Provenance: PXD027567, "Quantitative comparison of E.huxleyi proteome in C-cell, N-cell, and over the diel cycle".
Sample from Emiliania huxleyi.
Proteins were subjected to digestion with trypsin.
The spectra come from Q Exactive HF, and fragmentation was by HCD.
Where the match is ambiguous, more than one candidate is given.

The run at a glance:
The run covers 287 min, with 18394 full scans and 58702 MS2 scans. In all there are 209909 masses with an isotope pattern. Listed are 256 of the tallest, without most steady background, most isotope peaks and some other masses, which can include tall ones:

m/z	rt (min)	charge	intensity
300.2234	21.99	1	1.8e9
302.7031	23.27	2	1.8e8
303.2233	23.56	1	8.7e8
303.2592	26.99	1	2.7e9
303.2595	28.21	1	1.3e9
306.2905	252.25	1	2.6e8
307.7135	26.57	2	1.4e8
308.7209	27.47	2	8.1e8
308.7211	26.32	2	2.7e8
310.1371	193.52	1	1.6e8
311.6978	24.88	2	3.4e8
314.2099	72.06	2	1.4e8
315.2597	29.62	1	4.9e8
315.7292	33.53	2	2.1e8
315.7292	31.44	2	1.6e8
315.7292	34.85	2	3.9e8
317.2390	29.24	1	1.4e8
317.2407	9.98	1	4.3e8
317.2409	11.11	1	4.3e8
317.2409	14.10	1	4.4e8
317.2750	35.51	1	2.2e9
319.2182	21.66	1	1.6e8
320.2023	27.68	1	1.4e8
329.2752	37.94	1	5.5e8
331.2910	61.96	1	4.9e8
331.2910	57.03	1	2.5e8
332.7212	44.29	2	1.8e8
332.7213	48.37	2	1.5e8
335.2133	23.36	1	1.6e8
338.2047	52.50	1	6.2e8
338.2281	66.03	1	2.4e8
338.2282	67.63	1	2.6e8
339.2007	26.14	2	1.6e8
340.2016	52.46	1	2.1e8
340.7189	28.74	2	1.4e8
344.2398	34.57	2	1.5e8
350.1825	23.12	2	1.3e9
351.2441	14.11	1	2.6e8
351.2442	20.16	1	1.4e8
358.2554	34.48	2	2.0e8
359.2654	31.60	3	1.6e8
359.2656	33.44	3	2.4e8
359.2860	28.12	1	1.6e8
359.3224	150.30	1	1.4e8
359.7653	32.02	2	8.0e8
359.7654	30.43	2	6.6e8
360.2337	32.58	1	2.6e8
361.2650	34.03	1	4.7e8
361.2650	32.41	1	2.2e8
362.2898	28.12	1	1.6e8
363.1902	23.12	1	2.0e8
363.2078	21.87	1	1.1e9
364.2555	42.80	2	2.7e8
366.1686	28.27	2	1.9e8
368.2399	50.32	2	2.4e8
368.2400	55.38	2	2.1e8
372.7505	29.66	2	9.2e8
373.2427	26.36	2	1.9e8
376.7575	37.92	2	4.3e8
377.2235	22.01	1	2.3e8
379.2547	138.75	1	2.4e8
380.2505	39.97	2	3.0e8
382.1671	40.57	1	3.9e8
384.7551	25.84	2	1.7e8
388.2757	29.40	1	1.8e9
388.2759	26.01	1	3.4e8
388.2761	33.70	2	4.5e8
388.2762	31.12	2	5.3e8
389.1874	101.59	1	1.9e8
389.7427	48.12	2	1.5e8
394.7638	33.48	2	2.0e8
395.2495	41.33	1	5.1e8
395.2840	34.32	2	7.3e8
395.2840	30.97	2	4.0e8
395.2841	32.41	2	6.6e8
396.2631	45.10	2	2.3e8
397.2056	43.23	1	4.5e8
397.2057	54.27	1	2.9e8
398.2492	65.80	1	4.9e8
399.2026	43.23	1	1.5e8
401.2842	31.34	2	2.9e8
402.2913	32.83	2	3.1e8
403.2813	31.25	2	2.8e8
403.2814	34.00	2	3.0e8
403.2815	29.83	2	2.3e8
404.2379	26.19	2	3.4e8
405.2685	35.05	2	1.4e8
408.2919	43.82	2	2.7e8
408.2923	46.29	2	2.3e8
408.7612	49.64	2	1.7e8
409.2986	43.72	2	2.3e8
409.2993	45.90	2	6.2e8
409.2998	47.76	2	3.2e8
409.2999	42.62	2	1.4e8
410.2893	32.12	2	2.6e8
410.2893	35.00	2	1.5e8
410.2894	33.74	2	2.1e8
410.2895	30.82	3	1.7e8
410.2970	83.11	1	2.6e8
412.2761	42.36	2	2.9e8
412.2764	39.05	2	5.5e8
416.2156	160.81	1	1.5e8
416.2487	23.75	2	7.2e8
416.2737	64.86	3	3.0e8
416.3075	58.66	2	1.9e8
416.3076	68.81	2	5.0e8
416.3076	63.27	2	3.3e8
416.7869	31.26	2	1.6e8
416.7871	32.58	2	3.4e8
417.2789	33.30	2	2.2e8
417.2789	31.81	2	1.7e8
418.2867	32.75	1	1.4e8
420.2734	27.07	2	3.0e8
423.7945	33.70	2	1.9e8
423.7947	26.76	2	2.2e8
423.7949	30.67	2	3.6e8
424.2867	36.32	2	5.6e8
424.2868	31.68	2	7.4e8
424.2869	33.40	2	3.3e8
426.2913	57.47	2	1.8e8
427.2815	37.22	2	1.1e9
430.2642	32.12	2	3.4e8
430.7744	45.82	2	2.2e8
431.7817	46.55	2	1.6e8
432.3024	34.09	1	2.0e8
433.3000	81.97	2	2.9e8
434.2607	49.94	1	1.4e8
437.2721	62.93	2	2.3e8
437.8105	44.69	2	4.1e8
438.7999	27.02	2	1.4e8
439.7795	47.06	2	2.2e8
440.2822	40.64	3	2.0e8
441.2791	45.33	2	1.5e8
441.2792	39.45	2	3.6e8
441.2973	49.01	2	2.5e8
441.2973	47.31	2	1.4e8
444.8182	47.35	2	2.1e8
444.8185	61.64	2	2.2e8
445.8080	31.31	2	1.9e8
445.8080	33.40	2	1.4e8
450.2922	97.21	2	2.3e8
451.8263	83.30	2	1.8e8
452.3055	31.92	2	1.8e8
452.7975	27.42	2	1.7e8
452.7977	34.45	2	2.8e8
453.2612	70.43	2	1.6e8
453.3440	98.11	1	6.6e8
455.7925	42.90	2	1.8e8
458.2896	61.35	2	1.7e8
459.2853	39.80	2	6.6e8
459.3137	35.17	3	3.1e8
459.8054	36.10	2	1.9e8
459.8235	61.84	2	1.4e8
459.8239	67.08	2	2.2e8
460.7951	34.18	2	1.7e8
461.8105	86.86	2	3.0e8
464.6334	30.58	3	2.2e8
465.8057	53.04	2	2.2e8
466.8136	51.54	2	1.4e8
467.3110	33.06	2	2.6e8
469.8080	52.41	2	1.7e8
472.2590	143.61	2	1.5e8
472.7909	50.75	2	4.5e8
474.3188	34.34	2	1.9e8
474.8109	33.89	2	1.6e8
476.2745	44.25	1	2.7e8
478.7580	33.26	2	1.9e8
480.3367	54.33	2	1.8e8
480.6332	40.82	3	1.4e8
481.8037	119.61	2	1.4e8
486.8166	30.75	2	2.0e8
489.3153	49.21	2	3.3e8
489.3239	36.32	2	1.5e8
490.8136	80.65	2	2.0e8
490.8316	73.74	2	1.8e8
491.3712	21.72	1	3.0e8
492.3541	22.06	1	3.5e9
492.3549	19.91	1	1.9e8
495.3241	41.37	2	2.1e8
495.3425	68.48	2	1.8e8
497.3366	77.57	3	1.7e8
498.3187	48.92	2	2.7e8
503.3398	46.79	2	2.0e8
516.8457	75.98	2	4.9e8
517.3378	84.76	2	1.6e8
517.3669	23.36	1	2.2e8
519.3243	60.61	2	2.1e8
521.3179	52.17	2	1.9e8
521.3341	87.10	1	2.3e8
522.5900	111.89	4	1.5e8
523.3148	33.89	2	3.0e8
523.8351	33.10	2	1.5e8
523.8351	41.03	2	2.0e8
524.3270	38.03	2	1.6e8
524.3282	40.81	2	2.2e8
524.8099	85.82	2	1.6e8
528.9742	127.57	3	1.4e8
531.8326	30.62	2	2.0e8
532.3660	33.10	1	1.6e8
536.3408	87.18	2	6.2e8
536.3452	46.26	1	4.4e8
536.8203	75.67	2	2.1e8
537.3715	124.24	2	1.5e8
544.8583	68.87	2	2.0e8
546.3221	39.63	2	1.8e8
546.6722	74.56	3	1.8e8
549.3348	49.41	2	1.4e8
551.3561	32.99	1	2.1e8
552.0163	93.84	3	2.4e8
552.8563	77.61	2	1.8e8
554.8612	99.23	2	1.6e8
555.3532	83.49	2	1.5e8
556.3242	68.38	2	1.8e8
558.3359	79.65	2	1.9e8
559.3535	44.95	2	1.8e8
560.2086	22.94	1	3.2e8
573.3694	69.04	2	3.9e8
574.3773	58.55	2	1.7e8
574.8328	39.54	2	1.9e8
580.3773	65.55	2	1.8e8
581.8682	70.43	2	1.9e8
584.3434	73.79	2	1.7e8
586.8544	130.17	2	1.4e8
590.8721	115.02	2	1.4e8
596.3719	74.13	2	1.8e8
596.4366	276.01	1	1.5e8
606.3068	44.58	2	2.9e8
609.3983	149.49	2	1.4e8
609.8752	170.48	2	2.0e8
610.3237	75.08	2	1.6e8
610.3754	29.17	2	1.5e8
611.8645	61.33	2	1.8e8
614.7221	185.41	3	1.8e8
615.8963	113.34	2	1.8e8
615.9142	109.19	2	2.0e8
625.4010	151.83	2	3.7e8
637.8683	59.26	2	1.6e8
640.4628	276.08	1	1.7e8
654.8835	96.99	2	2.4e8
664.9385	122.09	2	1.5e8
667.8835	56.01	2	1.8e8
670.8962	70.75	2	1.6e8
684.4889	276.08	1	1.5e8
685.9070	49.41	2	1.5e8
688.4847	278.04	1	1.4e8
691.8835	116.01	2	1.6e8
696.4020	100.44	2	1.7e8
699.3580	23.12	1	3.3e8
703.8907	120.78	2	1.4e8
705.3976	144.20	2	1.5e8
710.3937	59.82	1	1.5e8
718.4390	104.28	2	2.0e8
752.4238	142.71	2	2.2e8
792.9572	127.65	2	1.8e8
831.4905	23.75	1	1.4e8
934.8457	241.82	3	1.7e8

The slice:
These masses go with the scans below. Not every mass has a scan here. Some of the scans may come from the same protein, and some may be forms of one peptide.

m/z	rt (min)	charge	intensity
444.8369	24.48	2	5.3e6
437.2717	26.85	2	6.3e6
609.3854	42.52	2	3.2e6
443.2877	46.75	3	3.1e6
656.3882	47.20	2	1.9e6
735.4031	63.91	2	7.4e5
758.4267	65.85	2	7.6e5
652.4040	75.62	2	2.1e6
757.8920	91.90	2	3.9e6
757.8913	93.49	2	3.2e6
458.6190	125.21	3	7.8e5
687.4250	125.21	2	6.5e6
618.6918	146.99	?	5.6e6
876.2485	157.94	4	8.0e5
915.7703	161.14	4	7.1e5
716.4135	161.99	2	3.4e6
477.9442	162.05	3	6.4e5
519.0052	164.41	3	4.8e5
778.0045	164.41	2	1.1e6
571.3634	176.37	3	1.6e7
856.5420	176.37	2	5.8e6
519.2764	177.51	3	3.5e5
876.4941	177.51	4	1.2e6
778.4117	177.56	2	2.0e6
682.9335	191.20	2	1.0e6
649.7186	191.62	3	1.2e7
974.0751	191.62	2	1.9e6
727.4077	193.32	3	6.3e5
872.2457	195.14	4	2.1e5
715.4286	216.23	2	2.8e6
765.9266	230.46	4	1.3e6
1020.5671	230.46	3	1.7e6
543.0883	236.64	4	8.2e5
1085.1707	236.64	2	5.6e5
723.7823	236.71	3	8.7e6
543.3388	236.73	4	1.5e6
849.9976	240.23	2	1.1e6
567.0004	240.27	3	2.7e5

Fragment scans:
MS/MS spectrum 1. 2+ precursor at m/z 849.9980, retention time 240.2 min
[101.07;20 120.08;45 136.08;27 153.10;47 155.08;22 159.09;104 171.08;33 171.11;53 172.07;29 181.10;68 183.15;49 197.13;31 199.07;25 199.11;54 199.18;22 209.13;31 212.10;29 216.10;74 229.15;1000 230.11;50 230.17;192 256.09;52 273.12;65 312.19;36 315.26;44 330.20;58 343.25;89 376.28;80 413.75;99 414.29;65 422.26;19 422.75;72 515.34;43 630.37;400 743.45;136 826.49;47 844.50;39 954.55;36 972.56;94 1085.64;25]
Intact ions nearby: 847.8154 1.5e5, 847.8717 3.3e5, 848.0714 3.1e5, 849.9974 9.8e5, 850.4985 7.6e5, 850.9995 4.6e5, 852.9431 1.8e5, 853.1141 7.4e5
Marked peaks: 229.15 (y2); 330.20 (y3); 343.25 (b1); 414.29 (b2); 515.34 (b3); 630.37 (b4); 743.45 (b5); 844.50 (b6); 972.56 (b7); 1085.64 (b8); 312.19 (y3-18); 826.49 (b6-18); 954.55 (b7-18); 315.26 (a1); 171.11 (int IG); 172.07 (int GN); 181.10 (int TP-18); 199.11 (int TP); 212.10 (int TQ-18); 216.10 (int NT); 230.11 (int TQ); 273.12 (int GNT); 101.07 (immonium Q); 230.17 (tag ion)
Assignment: (+229.16)-IATDITQLIGNTPL (99%)

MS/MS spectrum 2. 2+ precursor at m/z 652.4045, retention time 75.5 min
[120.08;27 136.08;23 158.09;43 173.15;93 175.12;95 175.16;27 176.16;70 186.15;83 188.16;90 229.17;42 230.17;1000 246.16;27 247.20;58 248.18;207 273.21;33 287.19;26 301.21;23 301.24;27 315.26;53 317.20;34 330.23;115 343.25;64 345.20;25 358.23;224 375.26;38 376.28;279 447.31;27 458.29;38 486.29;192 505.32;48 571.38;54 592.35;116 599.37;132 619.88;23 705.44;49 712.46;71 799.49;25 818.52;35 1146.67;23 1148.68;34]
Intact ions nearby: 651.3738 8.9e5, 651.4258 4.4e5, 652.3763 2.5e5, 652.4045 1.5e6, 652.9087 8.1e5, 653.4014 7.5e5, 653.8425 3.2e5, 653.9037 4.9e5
Marked peaks: 376.28 (y1); 505.32 (y2); 592.35 (y3); 705.44 (y4); 818.52 (y5); 358.23 (b1); 486.29 (b2); 599.37 (b3); 712.46 (b4); 799.49 (b5); 330.23 (a1); 458.29 (a2); 571.38 (a3); 230.17 (tag ion)
Assignment: (+229.16)-QQLLSEK(+229.16) (99%)

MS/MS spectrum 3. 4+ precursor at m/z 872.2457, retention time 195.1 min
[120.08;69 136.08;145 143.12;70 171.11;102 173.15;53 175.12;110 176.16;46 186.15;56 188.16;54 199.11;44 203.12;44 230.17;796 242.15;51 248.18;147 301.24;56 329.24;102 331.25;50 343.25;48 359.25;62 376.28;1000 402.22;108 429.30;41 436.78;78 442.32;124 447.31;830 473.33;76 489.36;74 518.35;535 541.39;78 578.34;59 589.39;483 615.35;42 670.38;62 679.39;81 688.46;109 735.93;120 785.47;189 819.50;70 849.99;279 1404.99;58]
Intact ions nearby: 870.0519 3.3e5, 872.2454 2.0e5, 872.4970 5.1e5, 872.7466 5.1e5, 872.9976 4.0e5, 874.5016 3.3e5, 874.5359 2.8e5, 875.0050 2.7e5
Marked peaks: 376.28 (y1); 447.31 (y2); 518.35 (y3); 589.39 (y4); 688.46 (y5); 819.50 (y6); 402.22 (b2); 436.78 (b4^2+); 578.34 (b7^2+); 679.39 (b9^2+); 735.93 (b10^2+); 785.47 (b11^2+); 849.99 (b12^2+); 359.25 (y1-17); 429.30 (y2-18); 670.38 (b9-18^2+); 143.12 (int GI-28); 171.11 (int GI); 199.11 (int PT); 242.15 (int GLA); 230.17 (tag ion)
Assignment: (+229.16)-GDIK(+229.16)PGETTLVEPTSGNTGIGLAMVAAAK(+229.16) (90%)

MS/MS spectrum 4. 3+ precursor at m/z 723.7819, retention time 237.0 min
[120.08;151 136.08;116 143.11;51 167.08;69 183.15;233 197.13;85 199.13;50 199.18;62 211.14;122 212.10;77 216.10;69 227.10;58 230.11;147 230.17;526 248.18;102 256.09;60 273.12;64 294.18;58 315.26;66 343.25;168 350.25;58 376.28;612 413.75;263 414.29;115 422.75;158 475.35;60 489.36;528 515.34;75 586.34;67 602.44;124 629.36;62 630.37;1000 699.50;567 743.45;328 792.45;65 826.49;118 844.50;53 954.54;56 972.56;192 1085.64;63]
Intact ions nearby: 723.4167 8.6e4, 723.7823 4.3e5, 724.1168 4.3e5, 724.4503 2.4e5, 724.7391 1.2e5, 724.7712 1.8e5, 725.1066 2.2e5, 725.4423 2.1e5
Compared with scan 1, the neutral mass is about 470.34 Da heavier. Recurring here: that scan's b1, b2, b3, b4, b5, b6, b7 and b8. Shifted by that mass: that scan's y2 to 699.50 (y4 here).
Marked peaks: 376.28 (y1); 489.36 (y2); 602.44 (y3); 699.50 (y4); 350.25 (y4^2+); 343.25 (b1); 414.29 (b2); 515.34 (b3); 630.37 (b4); 743.45 (b5); 844.50 (b6); 972.56 (b7); 1085.64 (b8); 826.49 (b6-18); 954.54 (b7-18); 315.26 (a1); 183.15 (int PL-28); 211.14 (int PL); 212.10 (int TQ-18); 216.10 (int NT); 230.11 (int TQ); 273.12 (int GNT); 230.17 (tag ion)
Assignment: (+229.16)-IATDITQLIGNTPLLK(+229.16) (99%)

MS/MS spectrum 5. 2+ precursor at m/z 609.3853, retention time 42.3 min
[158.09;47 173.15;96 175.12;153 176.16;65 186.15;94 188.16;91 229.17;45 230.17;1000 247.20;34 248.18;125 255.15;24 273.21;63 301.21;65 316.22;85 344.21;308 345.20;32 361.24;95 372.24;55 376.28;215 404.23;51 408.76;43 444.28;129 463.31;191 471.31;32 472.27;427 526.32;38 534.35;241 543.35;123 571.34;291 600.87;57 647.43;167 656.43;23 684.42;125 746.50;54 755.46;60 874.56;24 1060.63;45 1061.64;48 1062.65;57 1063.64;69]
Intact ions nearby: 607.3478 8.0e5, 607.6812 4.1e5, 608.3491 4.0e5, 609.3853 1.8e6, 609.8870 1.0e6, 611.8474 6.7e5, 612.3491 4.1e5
Marked peaks: 376.28 (y1); 463.31 (y2); 534.35 (y3); 647.43 (y4); 746.50 (y5); 874.56 (y6); 344.21 (b1); 472.27 (b2); 571.34 (b3); 684.42 (b4); 755.46 (b5); 316.22 (a1); 444.28 (a2); 543.35 (a3); 656.43 (a4); 600.87 (precursor-17^2+); 230.17 (tag ion)
Assignment: (+229.16)-NQVIASK(+229.16) (99%)

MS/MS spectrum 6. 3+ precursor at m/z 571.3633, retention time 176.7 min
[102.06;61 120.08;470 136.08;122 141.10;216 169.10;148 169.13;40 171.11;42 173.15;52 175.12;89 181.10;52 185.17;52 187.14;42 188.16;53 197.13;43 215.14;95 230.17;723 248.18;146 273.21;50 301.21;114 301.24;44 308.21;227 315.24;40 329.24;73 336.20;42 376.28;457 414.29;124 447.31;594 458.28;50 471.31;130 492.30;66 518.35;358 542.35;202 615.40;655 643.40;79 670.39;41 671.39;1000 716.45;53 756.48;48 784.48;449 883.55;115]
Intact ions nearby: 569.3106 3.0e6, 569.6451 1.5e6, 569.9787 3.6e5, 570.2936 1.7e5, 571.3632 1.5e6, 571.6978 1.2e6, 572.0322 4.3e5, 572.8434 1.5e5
Marked peaks: 376.28 (y1); 447.31 (y2); 518.35 (y3); 615.40 (y4); 308.21 (y4^2+); 716.45 (y5); 301.21 (b1); 414.29 (b2); 471.31 (b3); 542.35 (b4); 671.39 (b5); 784.48 (b6); 883.55 (b7); 273.21 (a1); 643.40 (a5); 756.48 (a6); 141.10 (int PA-28); 169.10 (int PA); 171.11 (int LG); 187.14 (int LT-28); 197.13 (int LT-18); 215.14 (int LT); 102.06 (immonium E); 230.17 (tag ion)
Assignment: (+229.16)-ALGAELVLTPAAK(+229.16) (99%)

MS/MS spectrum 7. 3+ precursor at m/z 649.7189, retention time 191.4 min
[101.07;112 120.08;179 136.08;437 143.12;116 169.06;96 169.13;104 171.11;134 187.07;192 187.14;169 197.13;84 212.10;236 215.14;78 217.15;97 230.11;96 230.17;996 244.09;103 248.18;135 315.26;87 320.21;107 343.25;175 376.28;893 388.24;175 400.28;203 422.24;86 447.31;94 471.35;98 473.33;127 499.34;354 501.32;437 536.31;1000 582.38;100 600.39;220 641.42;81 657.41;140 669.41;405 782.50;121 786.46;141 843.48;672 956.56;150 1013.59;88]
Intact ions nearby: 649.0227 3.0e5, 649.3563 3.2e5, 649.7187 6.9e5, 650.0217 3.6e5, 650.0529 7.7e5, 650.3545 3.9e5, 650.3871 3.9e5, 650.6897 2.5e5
Marked peaks: 376.28 (y1); 536.31 (y2); 343.25 (b1); 400.28 (b2); 499.34 (b3); 600.39 (b4); 657.41 (b5); 786.46 (b6); 843.48 (b7); 956.56 (b8); 1013.59 (b9); 582.38 (b4-18); 315.26 (a1); 471.35 (a3); 143.12 (int GL-28); 169.06 (int GE-18); 171.11 (int GL); 187.07 (int GE); 187.14 (int TI-28); 197.13 (int TI-18); 212.10 (int GAT-18); 215.14 (int TI); 230.11 (int GAT); 244.09 (int GEG); 230.17 (tag ion)
Assignment: (+229.16)-LGVTGEGLGATILC(+57.02)K(+229.16) (99%)

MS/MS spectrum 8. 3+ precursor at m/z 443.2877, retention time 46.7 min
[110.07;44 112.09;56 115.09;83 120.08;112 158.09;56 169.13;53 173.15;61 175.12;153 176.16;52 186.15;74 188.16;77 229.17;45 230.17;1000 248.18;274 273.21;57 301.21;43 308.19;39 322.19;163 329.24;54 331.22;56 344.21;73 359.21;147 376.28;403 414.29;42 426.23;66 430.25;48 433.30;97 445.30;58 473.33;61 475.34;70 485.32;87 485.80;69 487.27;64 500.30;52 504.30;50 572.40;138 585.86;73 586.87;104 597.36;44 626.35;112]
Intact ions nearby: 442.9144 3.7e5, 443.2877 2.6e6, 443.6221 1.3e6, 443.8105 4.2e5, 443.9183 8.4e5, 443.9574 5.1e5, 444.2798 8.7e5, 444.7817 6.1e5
Marked peaks: 376.28 (y1); 475.34 (y2); 572.40 (y3); 485.32 (y7^2+); 359.21 (b1); 430.25 (b2); 487.27 (b3); 322.19 (b4^2+); 626.35 (b4-17); 331.22 (a1); 112.09 (immonium R-17); 230.17 (tag ion)
Assignment: (+229.16)-EAGRLPVK(+229.16) (98%)

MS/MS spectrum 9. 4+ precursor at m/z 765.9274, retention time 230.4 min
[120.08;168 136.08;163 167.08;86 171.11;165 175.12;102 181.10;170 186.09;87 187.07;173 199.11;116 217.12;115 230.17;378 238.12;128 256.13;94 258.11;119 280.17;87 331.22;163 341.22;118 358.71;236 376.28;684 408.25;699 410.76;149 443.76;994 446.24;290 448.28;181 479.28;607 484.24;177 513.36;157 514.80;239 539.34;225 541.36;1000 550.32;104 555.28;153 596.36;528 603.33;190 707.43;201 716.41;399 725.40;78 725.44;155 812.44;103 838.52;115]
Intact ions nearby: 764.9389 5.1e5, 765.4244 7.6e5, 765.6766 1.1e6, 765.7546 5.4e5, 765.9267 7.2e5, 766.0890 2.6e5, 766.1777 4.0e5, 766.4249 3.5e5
Marked peaks: 376.28 (y1); 539.34 (y2); 596.36 (y3); 725.40 (y4); 812.44 (y5); 331.22 (b1); 541.36 (b3); 725.44 (b5); 838.52 (b6); 707.43 (b5-18); 513.36 (a3); 238.12 (int PTG-18); 256.13 (int PTG); 258.11 (int GEA); 484.24 (int PSLGE); 555.28 (int PSLGEA); 136.08 (immonium Y); 230.17 (tag ion)
Assignment: (+229.16)-TPIPSLGEALGQIPTGIGSDLSEGYK(+229.16) selected as M+2 (90%)

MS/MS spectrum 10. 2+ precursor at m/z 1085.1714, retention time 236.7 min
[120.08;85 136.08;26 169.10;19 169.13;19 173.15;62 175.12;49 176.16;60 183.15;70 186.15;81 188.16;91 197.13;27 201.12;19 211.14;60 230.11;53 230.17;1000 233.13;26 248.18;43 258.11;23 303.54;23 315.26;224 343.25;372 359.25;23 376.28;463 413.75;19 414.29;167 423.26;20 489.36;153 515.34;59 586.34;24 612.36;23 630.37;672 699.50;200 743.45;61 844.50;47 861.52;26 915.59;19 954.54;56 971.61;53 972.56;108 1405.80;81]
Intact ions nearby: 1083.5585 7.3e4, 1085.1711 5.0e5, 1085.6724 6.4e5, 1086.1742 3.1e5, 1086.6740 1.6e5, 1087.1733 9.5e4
Same neutral mass as scan 4, in a different charge state and at about the same time. Shared peaks include scan 4's b3, b4, b5, b6, b7, y1, y2 and y4.
Marked peaks: 376.28 (y1); 489.36 (y2); 699.50 (y4); 971.61 (y7); 343.25 (b1); 414.29 (b2); 515.34 (b3); 630.37 (b4); 743.45 (b5); 844.50 (b6); 972.56 (b7); 359.25 (y1-17); 612.36 (b4-18); 954.54 (b7-18); 315.26 (a1); 183.15 (int PL-28); 211.14 (int PL); 230.11 (int TQ); 230.17 (tag ion)
Assignment: (+229.16)-IATDITQLIGNTPLLK(+229.16) (99%)

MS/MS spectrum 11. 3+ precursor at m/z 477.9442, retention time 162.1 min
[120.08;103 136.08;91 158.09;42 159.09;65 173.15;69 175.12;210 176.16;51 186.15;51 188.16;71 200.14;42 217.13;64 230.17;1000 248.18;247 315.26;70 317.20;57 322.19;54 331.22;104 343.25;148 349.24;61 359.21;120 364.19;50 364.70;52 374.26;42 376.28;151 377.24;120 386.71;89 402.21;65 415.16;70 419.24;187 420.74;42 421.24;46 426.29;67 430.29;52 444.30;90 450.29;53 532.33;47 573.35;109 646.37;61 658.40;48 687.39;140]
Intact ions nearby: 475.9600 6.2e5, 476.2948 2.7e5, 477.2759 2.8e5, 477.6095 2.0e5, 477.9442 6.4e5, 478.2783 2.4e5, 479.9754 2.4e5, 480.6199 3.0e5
Marked peaks: 175.12 (y1); 322.19 (y2); 419.24 (y3); 532.33 (y4); 646.37 (y5); 343.25 (b1); 444.30 (b2); 573.35 (b3); 687.39 (b4); 158.09 (y1-17); 402.21 (y3-17); 426.29 (b2-18); 315.26 (a1); 120.08 (immonium F); 230.17 (tag ion)
Assignment: (+229.16)-ITENVNLPFR (99%)

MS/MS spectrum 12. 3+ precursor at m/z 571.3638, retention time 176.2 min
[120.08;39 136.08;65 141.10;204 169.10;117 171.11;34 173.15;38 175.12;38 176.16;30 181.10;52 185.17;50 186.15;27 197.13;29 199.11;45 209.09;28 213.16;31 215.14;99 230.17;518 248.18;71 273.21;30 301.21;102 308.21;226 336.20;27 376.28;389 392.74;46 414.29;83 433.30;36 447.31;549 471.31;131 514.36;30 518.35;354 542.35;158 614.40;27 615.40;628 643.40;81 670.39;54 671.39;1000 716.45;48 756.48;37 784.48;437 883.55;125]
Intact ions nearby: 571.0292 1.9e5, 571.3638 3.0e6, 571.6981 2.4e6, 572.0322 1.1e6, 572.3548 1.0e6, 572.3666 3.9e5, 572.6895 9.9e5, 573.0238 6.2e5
The same precursor as scan 6. Shared peaks include that scan's b6, b7, y1, y2, y3, y4, y4^2+ and y5.
Marked peaks: 376.28 (y1); 447.31 (y2); 518.35 (y3); 615.40 (y4); 308.21 (y4^2+); 716.45 (y5); 301.21 (b1); 414.29 (b2); 471.31 (b3); 542.35 (b4); 671.39 (b5); 784.48 (b6); 883.55 (b7); 273.21 (a1); 514.36 (a4); 643.40 (a5); 756.48 (a6); 141.10 (int PA-28); 169.10 (int PA); 171.11 (int LG); 181.10 (int TP-18); 185.17 (int LV-28); 197.13 (int LT-18); 199.11 (int TP); 213.16 (int LV); 215.14 (int LT); 230.17 (tag ion)
Assignment: (+229.16)-ALGAELVLTPAAK(+229.16) (99%)

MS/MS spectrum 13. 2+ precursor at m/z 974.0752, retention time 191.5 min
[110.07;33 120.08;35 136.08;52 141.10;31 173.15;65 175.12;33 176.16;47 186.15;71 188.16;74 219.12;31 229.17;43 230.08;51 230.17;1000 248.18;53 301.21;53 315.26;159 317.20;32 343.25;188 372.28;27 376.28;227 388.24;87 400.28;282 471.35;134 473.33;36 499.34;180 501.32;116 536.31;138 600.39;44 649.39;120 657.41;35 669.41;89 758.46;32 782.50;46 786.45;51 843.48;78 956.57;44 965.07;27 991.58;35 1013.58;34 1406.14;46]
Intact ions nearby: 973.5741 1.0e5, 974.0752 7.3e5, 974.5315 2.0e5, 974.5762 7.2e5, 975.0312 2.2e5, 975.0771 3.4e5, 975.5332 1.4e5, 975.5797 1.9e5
The same neutral mass as scan 7, in a different charge state and at about the same time. Recurring here: scan 7's b4, b5, b6, b7, b8, b9, y1 and y2.
Marked peaks: 376.28 (y1); 536.31 (y2); 649.39 (y3); 991.58 (y7); 343.25 (b1); 400.28 (b2); 499.34 (b3); 600.39 (b4); 657.41 (b5); 786.45 (b6); 843.48 (b7); 956.57 (b8); 1013.58 (b9); 315.26 (a1); 372.28 (a2); 471.35 (a3); 758.46 (a6); 965.07 (precursor-18^2+); 230.17 (tag ion)
Assignment: (+229.16)-LGVTGEGLGATILC(+57.02)K(+229.16) (99%)

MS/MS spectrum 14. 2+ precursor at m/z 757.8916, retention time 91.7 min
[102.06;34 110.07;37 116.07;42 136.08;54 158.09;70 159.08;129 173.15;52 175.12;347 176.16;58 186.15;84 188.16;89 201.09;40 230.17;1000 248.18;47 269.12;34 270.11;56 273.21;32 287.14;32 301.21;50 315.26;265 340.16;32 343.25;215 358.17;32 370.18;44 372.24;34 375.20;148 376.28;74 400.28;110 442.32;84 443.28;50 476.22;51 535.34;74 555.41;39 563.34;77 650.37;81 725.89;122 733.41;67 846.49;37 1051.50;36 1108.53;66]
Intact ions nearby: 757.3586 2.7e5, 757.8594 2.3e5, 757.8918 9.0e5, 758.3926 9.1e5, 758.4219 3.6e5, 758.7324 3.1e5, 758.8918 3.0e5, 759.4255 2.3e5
Marked peaks: 175.12 (y1); 375.20 (y3); 343.25 (b1); 400.28 (b2); 563.34 (b3); 650.37 (b4); 158.09 (y1-17); 287.14 (y2-17); 358.17 (y3-17); 1051.50 (y9-64); 1108.53 (y10-64); 733.41 (b5-64); 846.49 (b6-64); 315.26 (a1); 535.34 (a3); 725.89 (precursor-64^2+); 102.06 (immonium E); 136.08 (immonium Y); 230.17 (tag ion)
Assignment: (+229.16)-IGYSM(+15.99)ITEAER (99%)

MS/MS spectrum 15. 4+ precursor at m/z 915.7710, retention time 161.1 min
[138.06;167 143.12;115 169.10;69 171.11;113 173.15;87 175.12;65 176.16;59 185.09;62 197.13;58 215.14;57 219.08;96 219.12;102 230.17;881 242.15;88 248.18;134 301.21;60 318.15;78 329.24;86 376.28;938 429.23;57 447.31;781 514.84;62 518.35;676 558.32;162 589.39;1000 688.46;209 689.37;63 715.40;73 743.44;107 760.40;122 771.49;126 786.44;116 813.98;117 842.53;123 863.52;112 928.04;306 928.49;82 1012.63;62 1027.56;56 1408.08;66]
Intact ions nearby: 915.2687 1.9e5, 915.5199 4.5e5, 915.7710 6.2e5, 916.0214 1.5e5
Marked peaks: 376.28 (y1); 447.31 (y2); 518.35 (y3); 589.39 (y4); 688.46 (y5); 558.32 (b3); 514.84 (b5^2+); 813.98 (b11^2+); 863.52 (b12^2+); 928.04 (b13^2+); 771.49 (y6-64); 842.53 (y7-64); 1012.63 (y9-64); 143.12 (int GI-28); 171.11 (int GI); 197.13 (int TL-18); 215.14 (int TL); 219.08 (int AM(+15.99)); 242.15 (int GLA); 318.15 (int AM(+15.99)V); 230.17 (tag ion)
Assignment: (+229.16)-RGDIK(+229.16)PGETTLVEPTSGNTGIGLAM(+15.99)VAAAK(+229.16) selected as M+2 (85%); else something else (15%)

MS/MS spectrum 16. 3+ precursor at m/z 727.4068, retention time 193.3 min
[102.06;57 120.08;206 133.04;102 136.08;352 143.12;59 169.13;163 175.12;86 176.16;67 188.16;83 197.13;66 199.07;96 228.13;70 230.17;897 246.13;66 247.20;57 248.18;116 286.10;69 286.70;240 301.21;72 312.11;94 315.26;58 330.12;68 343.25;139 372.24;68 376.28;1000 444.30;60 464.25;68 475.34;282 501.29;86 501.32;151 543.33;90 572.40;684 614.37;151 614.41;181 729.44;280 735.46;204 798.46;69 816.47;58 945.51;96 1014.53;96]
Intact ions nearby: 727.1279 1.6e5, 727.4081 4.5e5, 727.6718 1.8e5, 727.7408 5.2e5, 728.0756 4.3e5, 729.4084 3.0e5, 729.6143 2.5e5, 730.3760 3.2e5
Marked peaks: 376.28 (y1); 475.34 (y2); 572.40 (y3); 286.70 (y3^2+); 735.46 (y4); 343.25 (b1); 444.30 (b2); 501.32 (b3); 614.41 (b4); 729.44 (b5); 816.47 (b6); 945.51 (b7); 798.46 (b6-18); 315.26 (a1); 169.13 (int PV-28); 197.13 (int PV); 228.13 (int IGG); 102.06 (immonium E); 133.04 (immonium C(cam)); 136.08 (immonium Y); 230.17 (tag ion)
Assignment: (+229.16)-LTGLDSEC(+57.02)IGGIYPVK(+229.16) (99%)

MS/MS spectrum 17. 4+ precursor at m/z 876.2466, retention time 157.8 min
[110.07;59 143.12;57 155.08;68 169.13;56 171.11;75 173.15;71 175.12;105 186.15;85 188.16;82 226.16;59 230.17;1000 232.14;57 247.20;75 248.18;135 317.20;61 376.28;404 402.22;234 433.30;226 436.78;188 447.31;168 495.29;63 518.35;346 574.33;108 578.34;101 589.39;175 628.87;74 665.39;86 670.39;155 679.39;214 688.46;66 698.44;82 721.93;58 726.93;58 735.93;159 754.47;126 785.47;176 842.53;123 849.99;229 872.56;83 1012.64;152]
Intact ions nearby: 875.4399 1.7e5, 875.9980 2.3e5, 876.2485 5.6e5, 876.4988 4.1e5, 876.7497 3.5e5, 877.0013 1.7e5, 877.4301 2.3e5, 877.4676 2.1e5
Compared with scan 3, the neutral mass is about 16.00 Da heavier. Shared peaks include scan 3's b10^2+, b11^2+, b12^2+, y1, y2, y3, y4 and y5.
Marked peaks: 376.28 (y1); 447.31 (y2); 518.35 (y3); 589.39 (y4); 688.46 (y5); 402.22 (b2); 872.56 (b4); 436.78 (b4^2+); 578.34 (b7^2+); 628.87 (b8^2+); 679.39 (b9^2+); 735.93 (b10^2+); 785.47 (b11^2+); 849.99 (b12^2+); 842.53 (y7-64); 1012.64 (y9-64); 665.39 (y12-18^2+); 670.39 (b9-18^2+); 726.93 (b10-18^2+); 143.12 (int GI-28); 155.08 (int PG); 171.11 (int GI); 230.17 (tag ion)
Assignment: (+229.16)-GDIK(+229.16)PGETTLVEPTSGNTGIGLAM(+15.99)VAAAK(+229.16) (90%)

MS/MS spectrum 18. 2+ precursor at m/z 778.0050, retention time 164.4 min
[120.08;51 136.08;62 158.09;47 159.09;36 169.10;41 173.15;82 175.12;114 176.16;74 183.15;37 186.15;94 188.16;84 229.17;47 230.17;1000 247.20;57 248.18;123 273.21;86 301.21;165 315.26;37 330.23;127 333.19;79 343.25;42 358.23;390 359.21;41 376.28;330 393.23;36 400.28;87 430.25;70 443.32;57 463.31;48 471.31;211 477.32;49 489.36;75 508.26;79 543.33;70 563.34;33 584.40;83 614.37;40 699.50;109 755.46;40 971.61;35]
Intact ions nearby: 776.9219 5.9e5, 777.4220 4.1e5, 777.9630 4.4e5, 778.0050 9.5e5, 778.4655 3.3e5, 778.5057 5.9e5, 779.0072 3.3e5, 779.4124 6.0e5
Compared with scan 4, the neutral mass is about 614.33 Da lighter. Shared peaks include scan 4's y1, y2 and y4. Moved by the same mass: that scan's b7 to 358.23 (b1 here), b8 to 471.31 (b2 here).
Marked peaks: 376.28 (y1); 489.36 (y2); 699.50 (y4); 971.61 (y7); 358.23 (b1); 471.31 (b2); 584.40 (b3); 755.46 (b5); 330.23 (a1); 443.32 (a2); 230.17 (tag ion)
Assignment: (+229.16)-QLIGNTPLLK(+229.16) (99%)

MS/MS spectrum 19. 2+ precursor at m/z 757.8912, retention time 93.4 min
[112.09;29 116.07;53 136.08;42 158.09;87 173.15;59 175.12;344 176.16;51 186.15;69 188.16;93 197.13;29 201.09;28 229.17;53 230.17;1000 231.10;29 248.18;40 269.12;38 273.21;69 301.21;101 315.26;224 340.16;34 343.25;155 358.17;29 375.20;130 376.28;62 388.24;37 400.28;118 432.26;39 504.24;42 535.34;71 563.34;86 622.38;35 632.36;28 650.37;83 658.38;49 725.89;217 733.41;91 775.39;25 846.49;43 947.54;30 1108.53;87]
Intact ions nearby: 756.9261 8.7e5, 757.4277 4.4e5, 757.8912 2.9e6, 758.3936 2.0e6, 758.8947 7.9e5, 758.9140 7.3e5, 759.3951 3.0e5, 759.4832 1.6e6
The same precursor as scan 14, but 2 min later. Recurring here: that scan's b1, b2, b3, b4, y1 and y3.
Marked peaks: 175.12 (y1); 375.20 (y3); 504.24 (y4); 343.25 (b1); 400.28 (b2); 563.34 (b3); 650.37 (b4); 158.09 (y1-17); 358.17 (y3-17); 1108.53 (y10-64); 632.36 (b4-18); 733.41 (b5-64); 846.49 (b6-64); 947.54 (b7-64); 315.26 (a1); 535.34 (a3); 622.38 (a4); 725.89 (precursor-64^2+); 112.09 (immonium R-17); 136.08 (immonium Y); 230.17 (tag ion)
Assignment: (+229.16)-IGYSM(+15.99)ITEAER (99%)

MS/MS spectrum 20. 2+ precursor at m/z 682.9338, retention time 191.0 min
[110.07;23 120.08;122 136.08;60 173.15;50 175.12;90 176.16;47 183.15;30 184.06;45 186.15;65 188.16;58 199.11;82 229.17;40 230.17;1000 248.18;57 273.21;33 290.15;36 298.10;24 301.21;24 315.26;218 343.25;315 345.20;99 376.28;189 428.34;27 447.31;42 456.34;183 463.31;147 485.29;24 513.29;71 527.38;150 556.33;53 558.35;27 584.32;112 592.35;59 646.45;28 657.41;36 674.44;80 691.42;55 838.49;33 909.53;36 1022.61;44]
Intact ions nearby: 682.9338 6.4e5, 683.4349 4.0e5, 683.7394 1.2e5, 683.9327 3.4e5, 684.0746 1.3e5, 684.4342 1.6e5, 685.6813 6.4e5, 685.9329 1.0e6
Marked peaks: 376.28 (y1); 463.31 (y2); 592.35 (y3); 691.42 (y4); 838.49 (y5); 909.53 (y6); 1022.61 (y7); 343.25 (b1); 456.34 (b2); 527.38 (b3); 674.44 (b4); 315.26 (a1); 428.34 (a2); 646.45 (a4); 120.08 (immonium F); 230.17 (tag ion)
Assignment: (+229.16)-ILAFVESK(+229.16) (99%)

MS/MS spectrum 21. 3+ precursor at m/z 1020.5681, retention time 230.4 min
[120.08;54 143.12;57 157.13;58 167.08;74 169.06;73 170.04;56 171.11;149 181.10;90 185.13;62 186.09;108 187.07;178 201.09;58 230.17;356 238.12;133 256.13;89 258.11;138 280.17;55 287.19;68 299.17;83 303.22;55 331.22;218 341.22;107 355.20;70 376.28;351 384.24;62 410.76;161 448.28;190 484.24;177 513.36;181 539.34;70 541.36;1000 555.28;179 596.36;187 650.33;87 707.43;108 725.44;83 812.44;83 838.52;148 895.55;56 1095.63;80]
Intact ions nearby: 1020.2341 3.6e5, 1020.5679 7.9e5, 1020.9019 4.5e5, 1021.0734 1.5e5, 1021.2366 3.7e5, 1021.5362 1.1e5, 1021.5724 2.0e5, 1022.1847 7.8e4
Marked peaks: 376.28 (y1); 539.34 (y2); 596.36 (y3); 812.44 (y5); 331.22 (b1); 541.36 (b3); 725.44 (b5); 838.52 (b6); 895.55 (b7); 1095.63 (b9); 707.43 (b5-18); 303.22 (a1); 513.36 (a3); 143.12 (int LG-28); 157.13 (int AL-28); 169.06 (int GE-18); 171.11 (int LG); 185.13 (int AL); 186.09 (int GQ); 187.07 (int GE); 201.09 (int EA); 238.12 (int PTG-18); 256.13 (int PTG); 258.11 (int GEA); 299.17 (int LGQ); 355.20 (int PSLG); 484.24 (int PSLGE); 555.28 (int PSLGEA); 230.17 (tag ion)
Assignment: (+229.16)-TPIPSLGEALGQIPTGIGSDLSEGYK(+229.16) selected as M+1 (90%)

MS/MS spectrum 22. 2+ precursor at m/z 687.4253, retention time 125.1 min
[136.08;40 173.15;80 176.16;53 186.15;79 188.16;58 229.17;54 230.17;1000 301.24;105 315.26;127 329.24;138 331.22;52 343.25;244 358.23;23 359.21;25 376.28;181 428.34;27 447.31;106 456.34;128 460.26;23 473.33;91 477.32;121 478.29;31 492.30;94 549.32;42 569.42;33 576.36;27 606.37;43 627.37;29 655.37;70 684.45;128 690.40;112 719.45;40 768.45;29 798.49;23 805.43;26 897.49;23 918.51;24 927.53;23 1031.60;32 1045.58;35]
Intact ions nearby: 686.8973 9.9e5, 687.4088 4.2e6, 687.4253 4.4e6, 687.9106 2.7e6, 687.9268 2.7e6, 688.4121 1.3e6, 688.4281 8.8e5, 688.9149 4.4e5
Marked peaks: 376.28 (y1); 447.31 (y2); 576.36 (y3); 690.40 (y4); 805.43 (y5); 918.51 (y6); 1031.60 (y7); 343.25 (b1); 456.34 (b2); 569.42 (b3); 684.45 (b4); 798.49 (b5); 927.53 (b6); 315.26 (a1); 428.34 (a2); 230.17 (tag ion)
Assignment: (+229.16)-LLLDNEAK(+229.16) (99%)
Likely interfering peptide: (+229.16)-VYYLETK(+229.16), 2+, precursor 687.41. Ions: 477.32 (y2); 492.30 (b2); 606.37 (y3); 655.37 (b3); 719.45 (y4); 768.45 (b4); 897.49 (b5); 1045.58 (y6)

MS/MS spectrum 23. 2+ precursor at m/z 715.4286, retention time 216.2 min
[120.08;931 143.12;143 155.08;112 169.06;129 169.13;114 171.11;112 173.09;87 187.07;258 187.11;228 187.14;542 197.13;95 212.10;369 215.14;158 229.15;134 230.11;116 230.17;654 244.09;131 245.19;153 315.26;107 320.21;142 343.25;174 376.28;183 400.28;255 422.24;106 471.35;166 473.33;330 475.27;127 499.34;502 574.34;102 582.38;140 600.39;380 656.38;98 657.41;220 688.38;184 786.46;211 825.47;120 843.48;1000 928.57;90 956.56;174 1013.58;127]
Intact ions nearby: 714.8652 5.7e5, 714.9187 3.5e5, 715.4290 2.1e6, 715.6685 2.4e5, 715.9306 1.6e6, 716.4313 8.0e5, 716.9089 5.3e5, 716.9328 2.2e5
Compared with scan 7, this peptide measures about 517.29 Da lighter. Recurring here: scan 7's b2, b3, b4, b5, b6, b7, b8 and b9.
Marked peaks: 245.19 (y2); 343.25 (b1); 400.28 (b2); 499.34 (b3); 600.39 (b4); 657.41 (b5); 786.46 (b6); 843.48 (b7); 956.56 (b8); 1013.58 (b9); 582.38 (b4-18); 825.47 (b7-18); 315.26 (a1); 471.35 (a3); 928.57 (a8); 212.10 (int GAT-18); 230.11 (int GAT); 244.09 (int GEG); 230.17 (tag ion)
Assignment: (+229.16)-LGVTGEGLGATIL (99%)

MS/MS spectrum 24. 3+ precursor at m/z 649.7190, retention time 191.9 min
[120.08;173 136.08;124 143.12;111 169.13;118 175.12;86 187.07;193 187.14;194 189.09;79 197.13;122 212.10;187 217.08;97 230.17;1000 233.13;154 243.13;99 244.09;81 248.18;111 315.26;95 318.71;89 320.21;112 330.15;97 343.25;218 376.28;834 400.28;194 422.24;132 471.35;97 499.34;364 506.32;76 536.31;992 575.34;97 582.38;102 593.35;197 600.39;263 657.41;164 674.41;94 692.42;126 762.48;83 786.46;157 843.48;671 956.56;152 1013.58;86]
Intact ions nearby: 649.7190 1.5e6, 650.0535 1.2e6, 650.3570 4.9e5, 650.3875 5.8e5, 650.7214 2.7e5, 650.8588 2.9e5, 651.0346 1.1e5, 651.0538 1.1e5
Same precursor as scan 7. Recurring here: scan 7's b4, b5, b6, b7, b8, b9, y1 and y2.
Marked peaks: 376.28 (y1); 536.31 (y2); 762.48 (y4); 343.25 (b1); 400.28 (b2); 499.34 (b3); 600.39 (b4); 657.41 (b5); 786.46 (b6); 843.48 (b7); 956.56 (b8); 1013.58 (b9); 582.38 (b4-18); 315.26 (a1); 471.35 (a3); 187.07 (int GE); 244.09 (int GEG); 230.17 (tag ion)
Assignment: (+229.16)-LGVTGEGLGATILC(+57.02)K(+229.16) (99%)

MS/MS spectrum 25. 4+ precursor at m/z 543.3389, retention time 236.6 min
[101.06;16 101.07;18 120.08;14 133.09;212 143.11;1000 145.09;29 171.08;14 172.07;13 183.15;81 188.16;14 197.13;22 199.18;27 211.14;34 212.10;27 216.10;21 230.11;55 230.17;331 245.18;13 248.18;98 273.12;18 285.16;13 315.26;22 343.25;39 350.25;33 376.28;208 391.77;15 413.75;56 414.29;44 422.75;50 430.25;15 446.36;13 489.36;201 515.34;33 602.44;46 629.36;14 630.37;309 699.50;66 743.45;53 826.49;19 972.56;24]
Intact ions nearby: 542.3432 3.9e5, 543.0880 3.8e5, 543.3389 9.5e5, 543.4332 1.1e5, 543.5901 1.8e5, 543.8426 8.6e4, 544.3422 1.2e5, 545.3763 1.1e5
Marked peaks: 376.28 (y1); 489.36 (y2); 245.18 (y2^2+); 602.44 (y3); 699.50 (y4); 350.25 (y4^2+); 343.25 (b1); 414.29 (b2); 515.34 (b3); 630.37 (b4); 743.45 (b5); 972.56 (b7); 391.77 (y5-18^2+); 826.49 (b6-18); 315.26 (a1); 273.12 (int GNT); 285.16 (int IGN); 101.07 (immonium Q); 230.17 (tag ion)
Assignment: (+229.16)-IATDITQLIGNTPLLK(+229.16) selected as M+1 (99%)

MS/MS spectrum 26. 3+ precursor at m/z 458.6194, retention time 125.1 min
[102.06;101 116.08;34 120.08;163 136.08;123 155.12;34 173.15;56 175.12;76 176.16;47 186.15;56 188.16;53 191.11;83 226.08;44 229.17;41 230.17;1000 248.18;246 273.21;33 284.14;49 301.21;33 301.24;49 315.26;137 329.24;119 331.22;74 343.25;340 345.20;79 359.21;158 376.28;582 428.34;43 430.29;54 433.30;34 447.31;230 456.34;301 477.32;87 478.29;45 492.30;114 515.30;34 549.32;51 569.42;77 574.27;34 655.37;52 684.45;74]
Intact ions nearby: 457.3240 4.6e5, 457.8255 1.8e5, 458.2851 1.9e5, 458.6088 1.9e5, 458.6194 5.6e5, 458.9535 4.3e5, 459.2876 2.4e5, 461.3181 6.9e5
The same neutral mass as scan 22, at another charge and at about the same time. Shared peaks include scan 22's b1, b2, b3, b4, y1 and y2.
Marked peaks: 376.28 (y1); 447.31 (y2); 343.25 (b1); 456.34 (b2); 569.42 (b3); 684.45 (b4); 430.29 (y2-17); 315.26 (a1); 428.34 (a2); 102.06 (immonium E); 230.17 (tag ion)
Assignment: (+229.16)-LLLDNEAK(+229.16) (99%)

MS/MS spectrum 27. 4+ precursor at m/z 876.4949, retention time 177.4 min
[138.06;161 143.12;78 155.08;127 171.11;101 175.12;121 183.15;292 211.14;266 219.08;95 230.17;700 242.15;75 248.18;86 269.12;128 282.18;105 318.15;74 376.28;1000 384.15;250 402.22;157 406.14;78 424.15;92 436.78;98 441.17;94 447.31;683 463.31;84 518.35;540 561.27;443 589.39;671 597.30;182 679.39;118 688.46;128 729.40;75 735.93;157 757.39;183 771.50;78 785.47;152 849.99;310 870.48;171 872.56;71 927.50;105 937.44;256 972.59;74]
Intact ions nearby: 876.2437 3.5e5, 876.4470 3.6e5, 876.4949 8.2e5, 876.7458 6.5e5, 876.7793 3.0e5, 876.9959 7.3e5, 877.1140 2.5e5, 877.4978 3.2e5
Marked peaks: 376.28 (y1); 447.31 (y2); 518.35 (y3); 589.39 (y4); 688.46 (y5); 402.22 (b2); 872.56 (b4); 436.78 (b4^2+); 679.39 (b9^2+); 735.93 (b10^2+); 785.47 (b11^2+); 849.99 (b12^2+); 771.50 (y6-64); 143.12 (int GI-28); 155.08 (int PG); 171.11 (int GI); 219.08 (int AM(+15.99)); 242.15 (int GLA); 318.15 (int AM(+15.99)V); 230.17 (tag ion)
Assignment: (+229.16)-GDIK(+229.16)PGETTLVEPTSGNTGIGLAM(+15.99)VAAAK(+229.16) selected as M+1 (90%)

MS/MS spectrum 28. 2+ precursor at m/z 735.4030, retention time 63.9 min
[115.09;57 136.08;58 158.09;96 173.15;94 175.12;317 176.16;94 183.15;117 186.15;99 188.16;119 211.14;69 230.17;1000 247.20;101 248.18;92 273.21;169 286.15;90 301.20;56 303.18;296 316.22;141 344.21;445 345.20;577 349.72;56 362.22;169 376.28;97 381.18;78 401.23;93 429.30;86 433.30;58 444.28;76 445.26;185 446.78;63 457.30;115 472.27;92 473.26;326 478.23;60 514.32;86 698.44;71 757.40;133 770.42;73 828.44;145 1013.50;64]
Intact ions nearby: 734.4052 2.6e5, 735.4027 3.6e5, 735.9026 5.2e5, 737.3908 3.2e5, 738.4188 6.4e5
Marked peaks: 175.12 (y1); 303.18 (y2); 770.42 (y7); 1013.50 (y10); 344.21 (b1); 457.30 (b2); 514.32 (b3); 757.40 (b6); 828.44 (b7); 158.09 (y1-17); 286.15 (y2-17); 316.22 (a1); 429.30 (a2); 230.17 (tag ion)
Assignment: (+229.16)-NLGGEGAPLEQR (99%)

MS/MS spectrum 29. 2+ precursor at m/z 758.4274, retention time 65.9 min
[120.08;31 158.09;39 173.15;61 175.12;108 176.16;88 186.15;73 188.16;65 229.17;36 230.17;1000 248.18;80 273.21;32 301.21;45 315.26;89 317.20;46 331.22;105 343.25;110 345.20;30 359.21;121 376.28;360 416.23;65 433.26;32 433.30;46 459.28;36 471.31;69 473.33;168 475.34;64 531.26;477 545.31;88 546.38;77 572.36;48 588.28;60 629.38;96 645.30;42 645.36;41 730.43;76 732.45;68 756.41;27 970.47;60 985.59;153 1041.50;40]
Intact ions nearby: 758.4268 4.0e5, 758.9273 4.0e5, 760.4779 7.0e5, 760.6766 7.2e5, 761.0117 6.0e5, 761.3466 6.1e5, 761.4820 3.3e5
Marked peaks: 376.28 (y1); 475.34 (y2); 546.38 (y3); 732.45 (y5); 985.59 (y8); 359.21 (b1); 416.23 (b2); 531.26 (b3); 588.28 (b4); 970.47 (b8); 1041.50 (b9); 331.22 (a1); 230.17 (tag ion)
Assignment: (+229.16)-EGDGPVGEAVK(+229.16) (99%)

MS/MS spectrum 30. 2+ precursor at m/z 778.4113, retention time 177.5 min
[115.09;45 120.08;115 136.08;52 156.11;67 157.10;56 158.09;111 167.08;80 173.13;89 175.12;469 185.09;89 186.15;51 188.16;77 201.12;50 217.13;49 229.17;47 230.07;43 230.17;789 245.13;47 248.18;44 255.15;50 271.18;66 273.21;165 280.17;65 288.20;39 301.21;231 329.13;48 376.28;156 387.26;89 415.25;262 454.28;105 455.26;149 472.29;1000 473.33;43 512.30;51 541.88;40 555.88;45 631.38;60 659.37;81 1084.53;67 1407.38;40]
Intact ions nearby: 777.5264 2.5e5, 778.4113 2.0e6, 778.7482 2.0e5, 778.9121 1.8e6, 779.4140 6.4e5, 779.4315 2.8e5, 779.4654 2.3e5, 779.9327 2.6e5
Marked peaks: 175.12 (y1); 288.20 (y2); 472.29 (y4); 301.21 (b1); 415.25 (b2); 512.30 (b3); 659.37 (b4); 1084.53 (b7); 158.09 (y1-17); 271.18 (y2-17); 454.28 (y4-18); 455.26 (y4-17); 273.21 (a1); 387.26 (a2); 631.38 (a4); 157.10 (int PS-28); 167.08 (int PS-18); 173.13 (int SL-28); 185.09 (int PS); 201.12 (int SL); 217.13 (int PF-28); 245.13 (int PF); 120.08 (immonium F); 136.08 (immonium Y); 230.17 (tag ion)
Assignment: (+229.16)-ANPFYFDPSLR (99%)

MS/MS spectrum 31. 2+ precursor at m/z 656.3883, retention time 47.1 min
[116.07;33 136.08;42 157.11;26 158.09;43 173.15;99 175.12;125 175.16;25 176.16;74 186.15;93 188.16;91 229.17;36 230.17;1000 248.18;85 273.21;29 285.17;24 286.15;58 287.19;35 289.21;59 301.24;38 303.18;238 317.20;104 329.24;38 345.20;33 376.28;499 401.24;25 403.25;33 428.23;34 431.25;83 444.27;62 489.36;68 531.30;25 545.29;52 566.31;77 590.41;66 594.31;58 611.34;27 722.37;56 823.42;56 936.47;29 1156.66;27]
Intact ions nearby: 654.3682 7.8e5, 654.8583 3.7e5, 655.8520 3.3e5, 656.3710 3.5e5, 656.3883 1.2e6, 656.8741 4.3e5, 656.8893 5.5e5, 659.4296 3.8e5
Marked peaks: 376.28 (y1); 489.36 (y2); 590.41 (y3); 317.20 (b1); 431.25 (b2); 594.31 (b3); 722.37 (b4); 823.42 (b5); 289.21 (a1); 403.25 (a2); 566.31 (a3); 136.08 (immonium Y); 230.17 (tag ion)
Assignment: (+229.16)-SNYQTIK(+229.16) (99%)

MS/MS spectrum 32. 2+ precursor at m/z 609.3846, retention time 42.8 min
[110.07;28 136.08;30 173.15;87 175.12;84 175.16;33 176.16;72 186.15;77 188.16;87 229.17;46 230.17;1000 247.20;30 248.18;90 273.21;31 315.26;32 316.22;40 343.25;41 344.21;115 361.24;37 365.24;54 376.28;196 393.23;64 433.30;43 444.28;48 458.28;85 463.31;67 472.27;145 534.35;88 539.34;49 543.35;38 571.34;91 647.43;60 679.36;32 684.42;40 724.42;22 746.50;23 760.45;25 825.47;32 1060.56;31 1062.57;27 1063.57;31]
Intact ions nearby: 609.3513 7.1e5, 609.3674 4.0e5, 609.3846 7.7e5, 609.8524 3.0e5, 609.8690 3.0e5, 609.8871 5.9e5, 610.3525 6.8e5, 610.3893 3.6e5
The same precursor as scan 5. Recurring here: that scan's b2, b3, b4, y1, y2, y3, y4 and y5.
Marked peaks: 376.28 (y1); 463.31 (y2); 534.35 (y3); 647.43 (y4); 746.50 (y5); 344.21 (b1); 472.27 (b2); 571.34 (b3); 684.42 (b4); 365.24 (y5-17^2+); 825.47 (b6-17); 316.22 (a1); 444.28 (a2); 543.35 (a3); 230.17 (tag ion)
Assignment: (+229.16)-NQVIASK(+229.16) (99%)

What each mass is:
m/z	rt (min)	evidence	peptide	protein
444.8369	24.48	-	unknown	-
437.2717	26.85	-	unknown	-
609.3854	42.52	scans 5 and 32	(+229.16)-NQVIASK(+229.16)	AP2M
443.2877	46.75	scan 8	(+229.16)-EAGRLPVK(+229.16)	AP2M
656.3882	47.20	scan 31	(+229.16)-SNYQTIK(+229.16)	AP2M
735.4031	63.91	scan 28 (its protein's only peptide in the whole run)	(+229.16)-NLGGEGAPLEQR	Uncharacterized protein (R1E3V7) (rests on one peptide)
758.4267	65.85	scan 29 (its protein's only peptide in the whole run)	(+229.16)-EGDGPVGEAVK(+229.16)	MORN repeat protein (R1CB71) (rests on one peptide)
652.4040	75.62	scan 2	(+229.16)-QQLLSEK(+229.16)	Nop domain-containing protein (A0A7S3W7E0)
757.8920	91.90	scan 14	(+229.16)-IGYSM(+15.99)ITEAER	Cysteine synthase (A0A7S3U072)
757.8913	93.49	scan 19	(+229.16)-IGYSM(+15.99)ITEAER	Cysteine synthase (A0A7S3U072)
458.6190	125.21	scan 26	(+229.16)-LLLDNEAK(+229.16)	AP2M
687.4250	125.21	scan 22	(+229.16)-LLLDNEAK(+229.16)	AP2M
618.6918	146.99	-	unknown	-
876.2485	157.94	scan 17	(+229.16)-GDIK(+229.16)PGETTLVEPTSGNTGIGLAM(+15.99)VAAAK(+229.16)	Cysteine synthase (A0A7S3U072)
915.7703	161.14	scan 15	(+229.16)-RGDIK(+229.16)PGETTLVEPTSGNTGIGLAM(+15.99)VAAAK(+229.16) selected as M+2	Cysteine synthase (A0A7S3U072)
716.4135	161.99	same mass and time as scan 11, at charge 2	(+229.16)-ITENVNLPFR	AP2M
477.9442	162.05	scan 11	(+229.16)-ITENVNLPFR	AP2M
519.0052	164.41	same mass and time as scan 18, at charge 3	(+229.16)-QLIGNTPLLK(+229.16)	Cysteine synthase (A0A7S3U072)
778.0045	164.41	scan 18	(+229.16)-QLIGNTPLLK(+229.16)	Cysteine synthase (A0A7S3U072)
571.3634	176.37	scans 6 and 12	(+229.16)-ALGAELVLTPAAK(+229.16)	Cysteine synthase (A0A7S3U072)
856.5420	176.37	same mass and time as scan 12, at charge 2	(+229.16)-ALGAELVLTPAAK(+229.16)	Cysteine synthase (A0A7S3U072)
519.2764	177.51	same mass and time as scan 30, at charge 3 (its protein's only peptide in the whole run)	(+229.16)-ANPFYFDPSLR	Uncharacterized protein (R1BXB9) (rests on one peptide)
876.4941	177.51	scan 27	(+229.16)-GDIK(+229.16)PGETTLVEPTSGNTGIGLAM(+15.99)VAAAK(+229.16) selected as M+1	Cysteine synthase (A0A7S3U072)
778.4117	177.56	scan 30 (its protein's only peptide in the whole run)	(+229.16)-ANPFYFDPSLR	Uncharacterized protein (R1BXB9) (rests on one peptide)
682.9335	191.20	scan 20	(+229.16)-ILAFVESK(+229.16)	Nop domain-containing protein (A0A7S3W7E0)
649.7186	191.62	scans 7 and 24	(+229.16)-LGVTGEGLGATILC(+57.02)K(+229.16)	Cysteine synthase (A0A7S3U072)
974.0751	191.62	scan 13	(+229.16)-LGVTGEGLGATILC(+57.02)K(+229.16)	Cysteine synthase (A0A7S3U072)
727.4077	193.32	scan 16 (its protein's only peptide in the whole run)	(+229.16)-LTGLDSEC(+57.02)IGGIYPVK(+229.16)	Uncharacterized protein (R1C8T7) (rests on one peptide)
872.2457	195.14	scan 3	(+229.16)-GDIK(+229.16)PGETTLVEPTSGNTGIGLAMVAAAK(+229.16)	Cysteine synthase (A0A7S3U072)
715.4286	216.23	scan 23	(+229.16)-LGVTGEGLGATIL	Cysteine synthase (A0A7S3U072)
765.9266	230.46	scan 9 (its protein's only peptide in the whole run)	(+229.16)-TPIPSLGEALGQIPTGIGSDLSEGYK(+229.16) selected as M+2	Uncharacterized protein (R1BXB9) (rests on one peptide)
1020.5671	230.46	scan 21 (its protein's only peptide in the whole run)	(+229.16)-TPIPSLGEALGQIPTGIGSDLSEGYK(+229.16) selected as M+1	Uncharacterized protein (R1BXB9) (rests on one peptide)
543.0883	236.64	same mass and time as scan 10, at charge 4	(+229.16)-IATDITQLIGNTPLLK(+229.16)	Cysteine synthase (A0A7S3U072)
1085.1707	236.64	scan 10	(+229.16)-IATDITQLIGNTPLLK(+229.16)	Cysteine synthase (A0A7S3U072)
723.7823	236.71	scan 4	(+229.16)-IATDITQLIGNTPLLK(+229.16)	Cysteine synthase (A0A7S3U072)
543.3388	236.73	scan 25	(+229.16)-IATDITQLIGNTPLLK(+229.16) selected as M+1	Cysteine synthase (A0A7S3U072)
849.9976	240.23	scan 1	(+229.16)-IATDITQLIGNTPL	Cysteine synthase (A0A7S3U072)
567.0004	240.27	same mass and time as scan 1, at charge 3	(+229.16)-IATDITQLIGNTPL	Cysteine synthase (A0A7S3U072)

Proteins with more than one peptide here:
- Scans 1, 3, 4, 6, 7, 10, 12, 13, 14, 15, 17, 18, 19, 23, 24, 25 and 27: 9 peptides of Cysteine synthase (EHUX00137_LOCUS46485, A0A7S3U072). These scans cover residues 47-77, 91-131 and 153-165 of its 368 residues.
- Scans 2 and 20: 2 peptides of Nop domain-containing protein (EHUX00137_LOCUS10401, A0A7S3W7E0). These scans cover residues 207-214 and 416-422 of its 520 residues.
- Scans 5, 8, 11, 22, 26, 31 and 32: 5 peptides of Adaptor protein complex 2 subunit mu (AP2M, A0A0M4IR32). These scans cover residues 34-48, 222-229, 280-289 and 423-429 of its 444 residues.
- Scans 9, 21 and 30: 2 peptides of Uncharacterized protein (EMIHUDRAFT_451817, R1BXB9). These scans cover residues 59-95 of its 323 residues.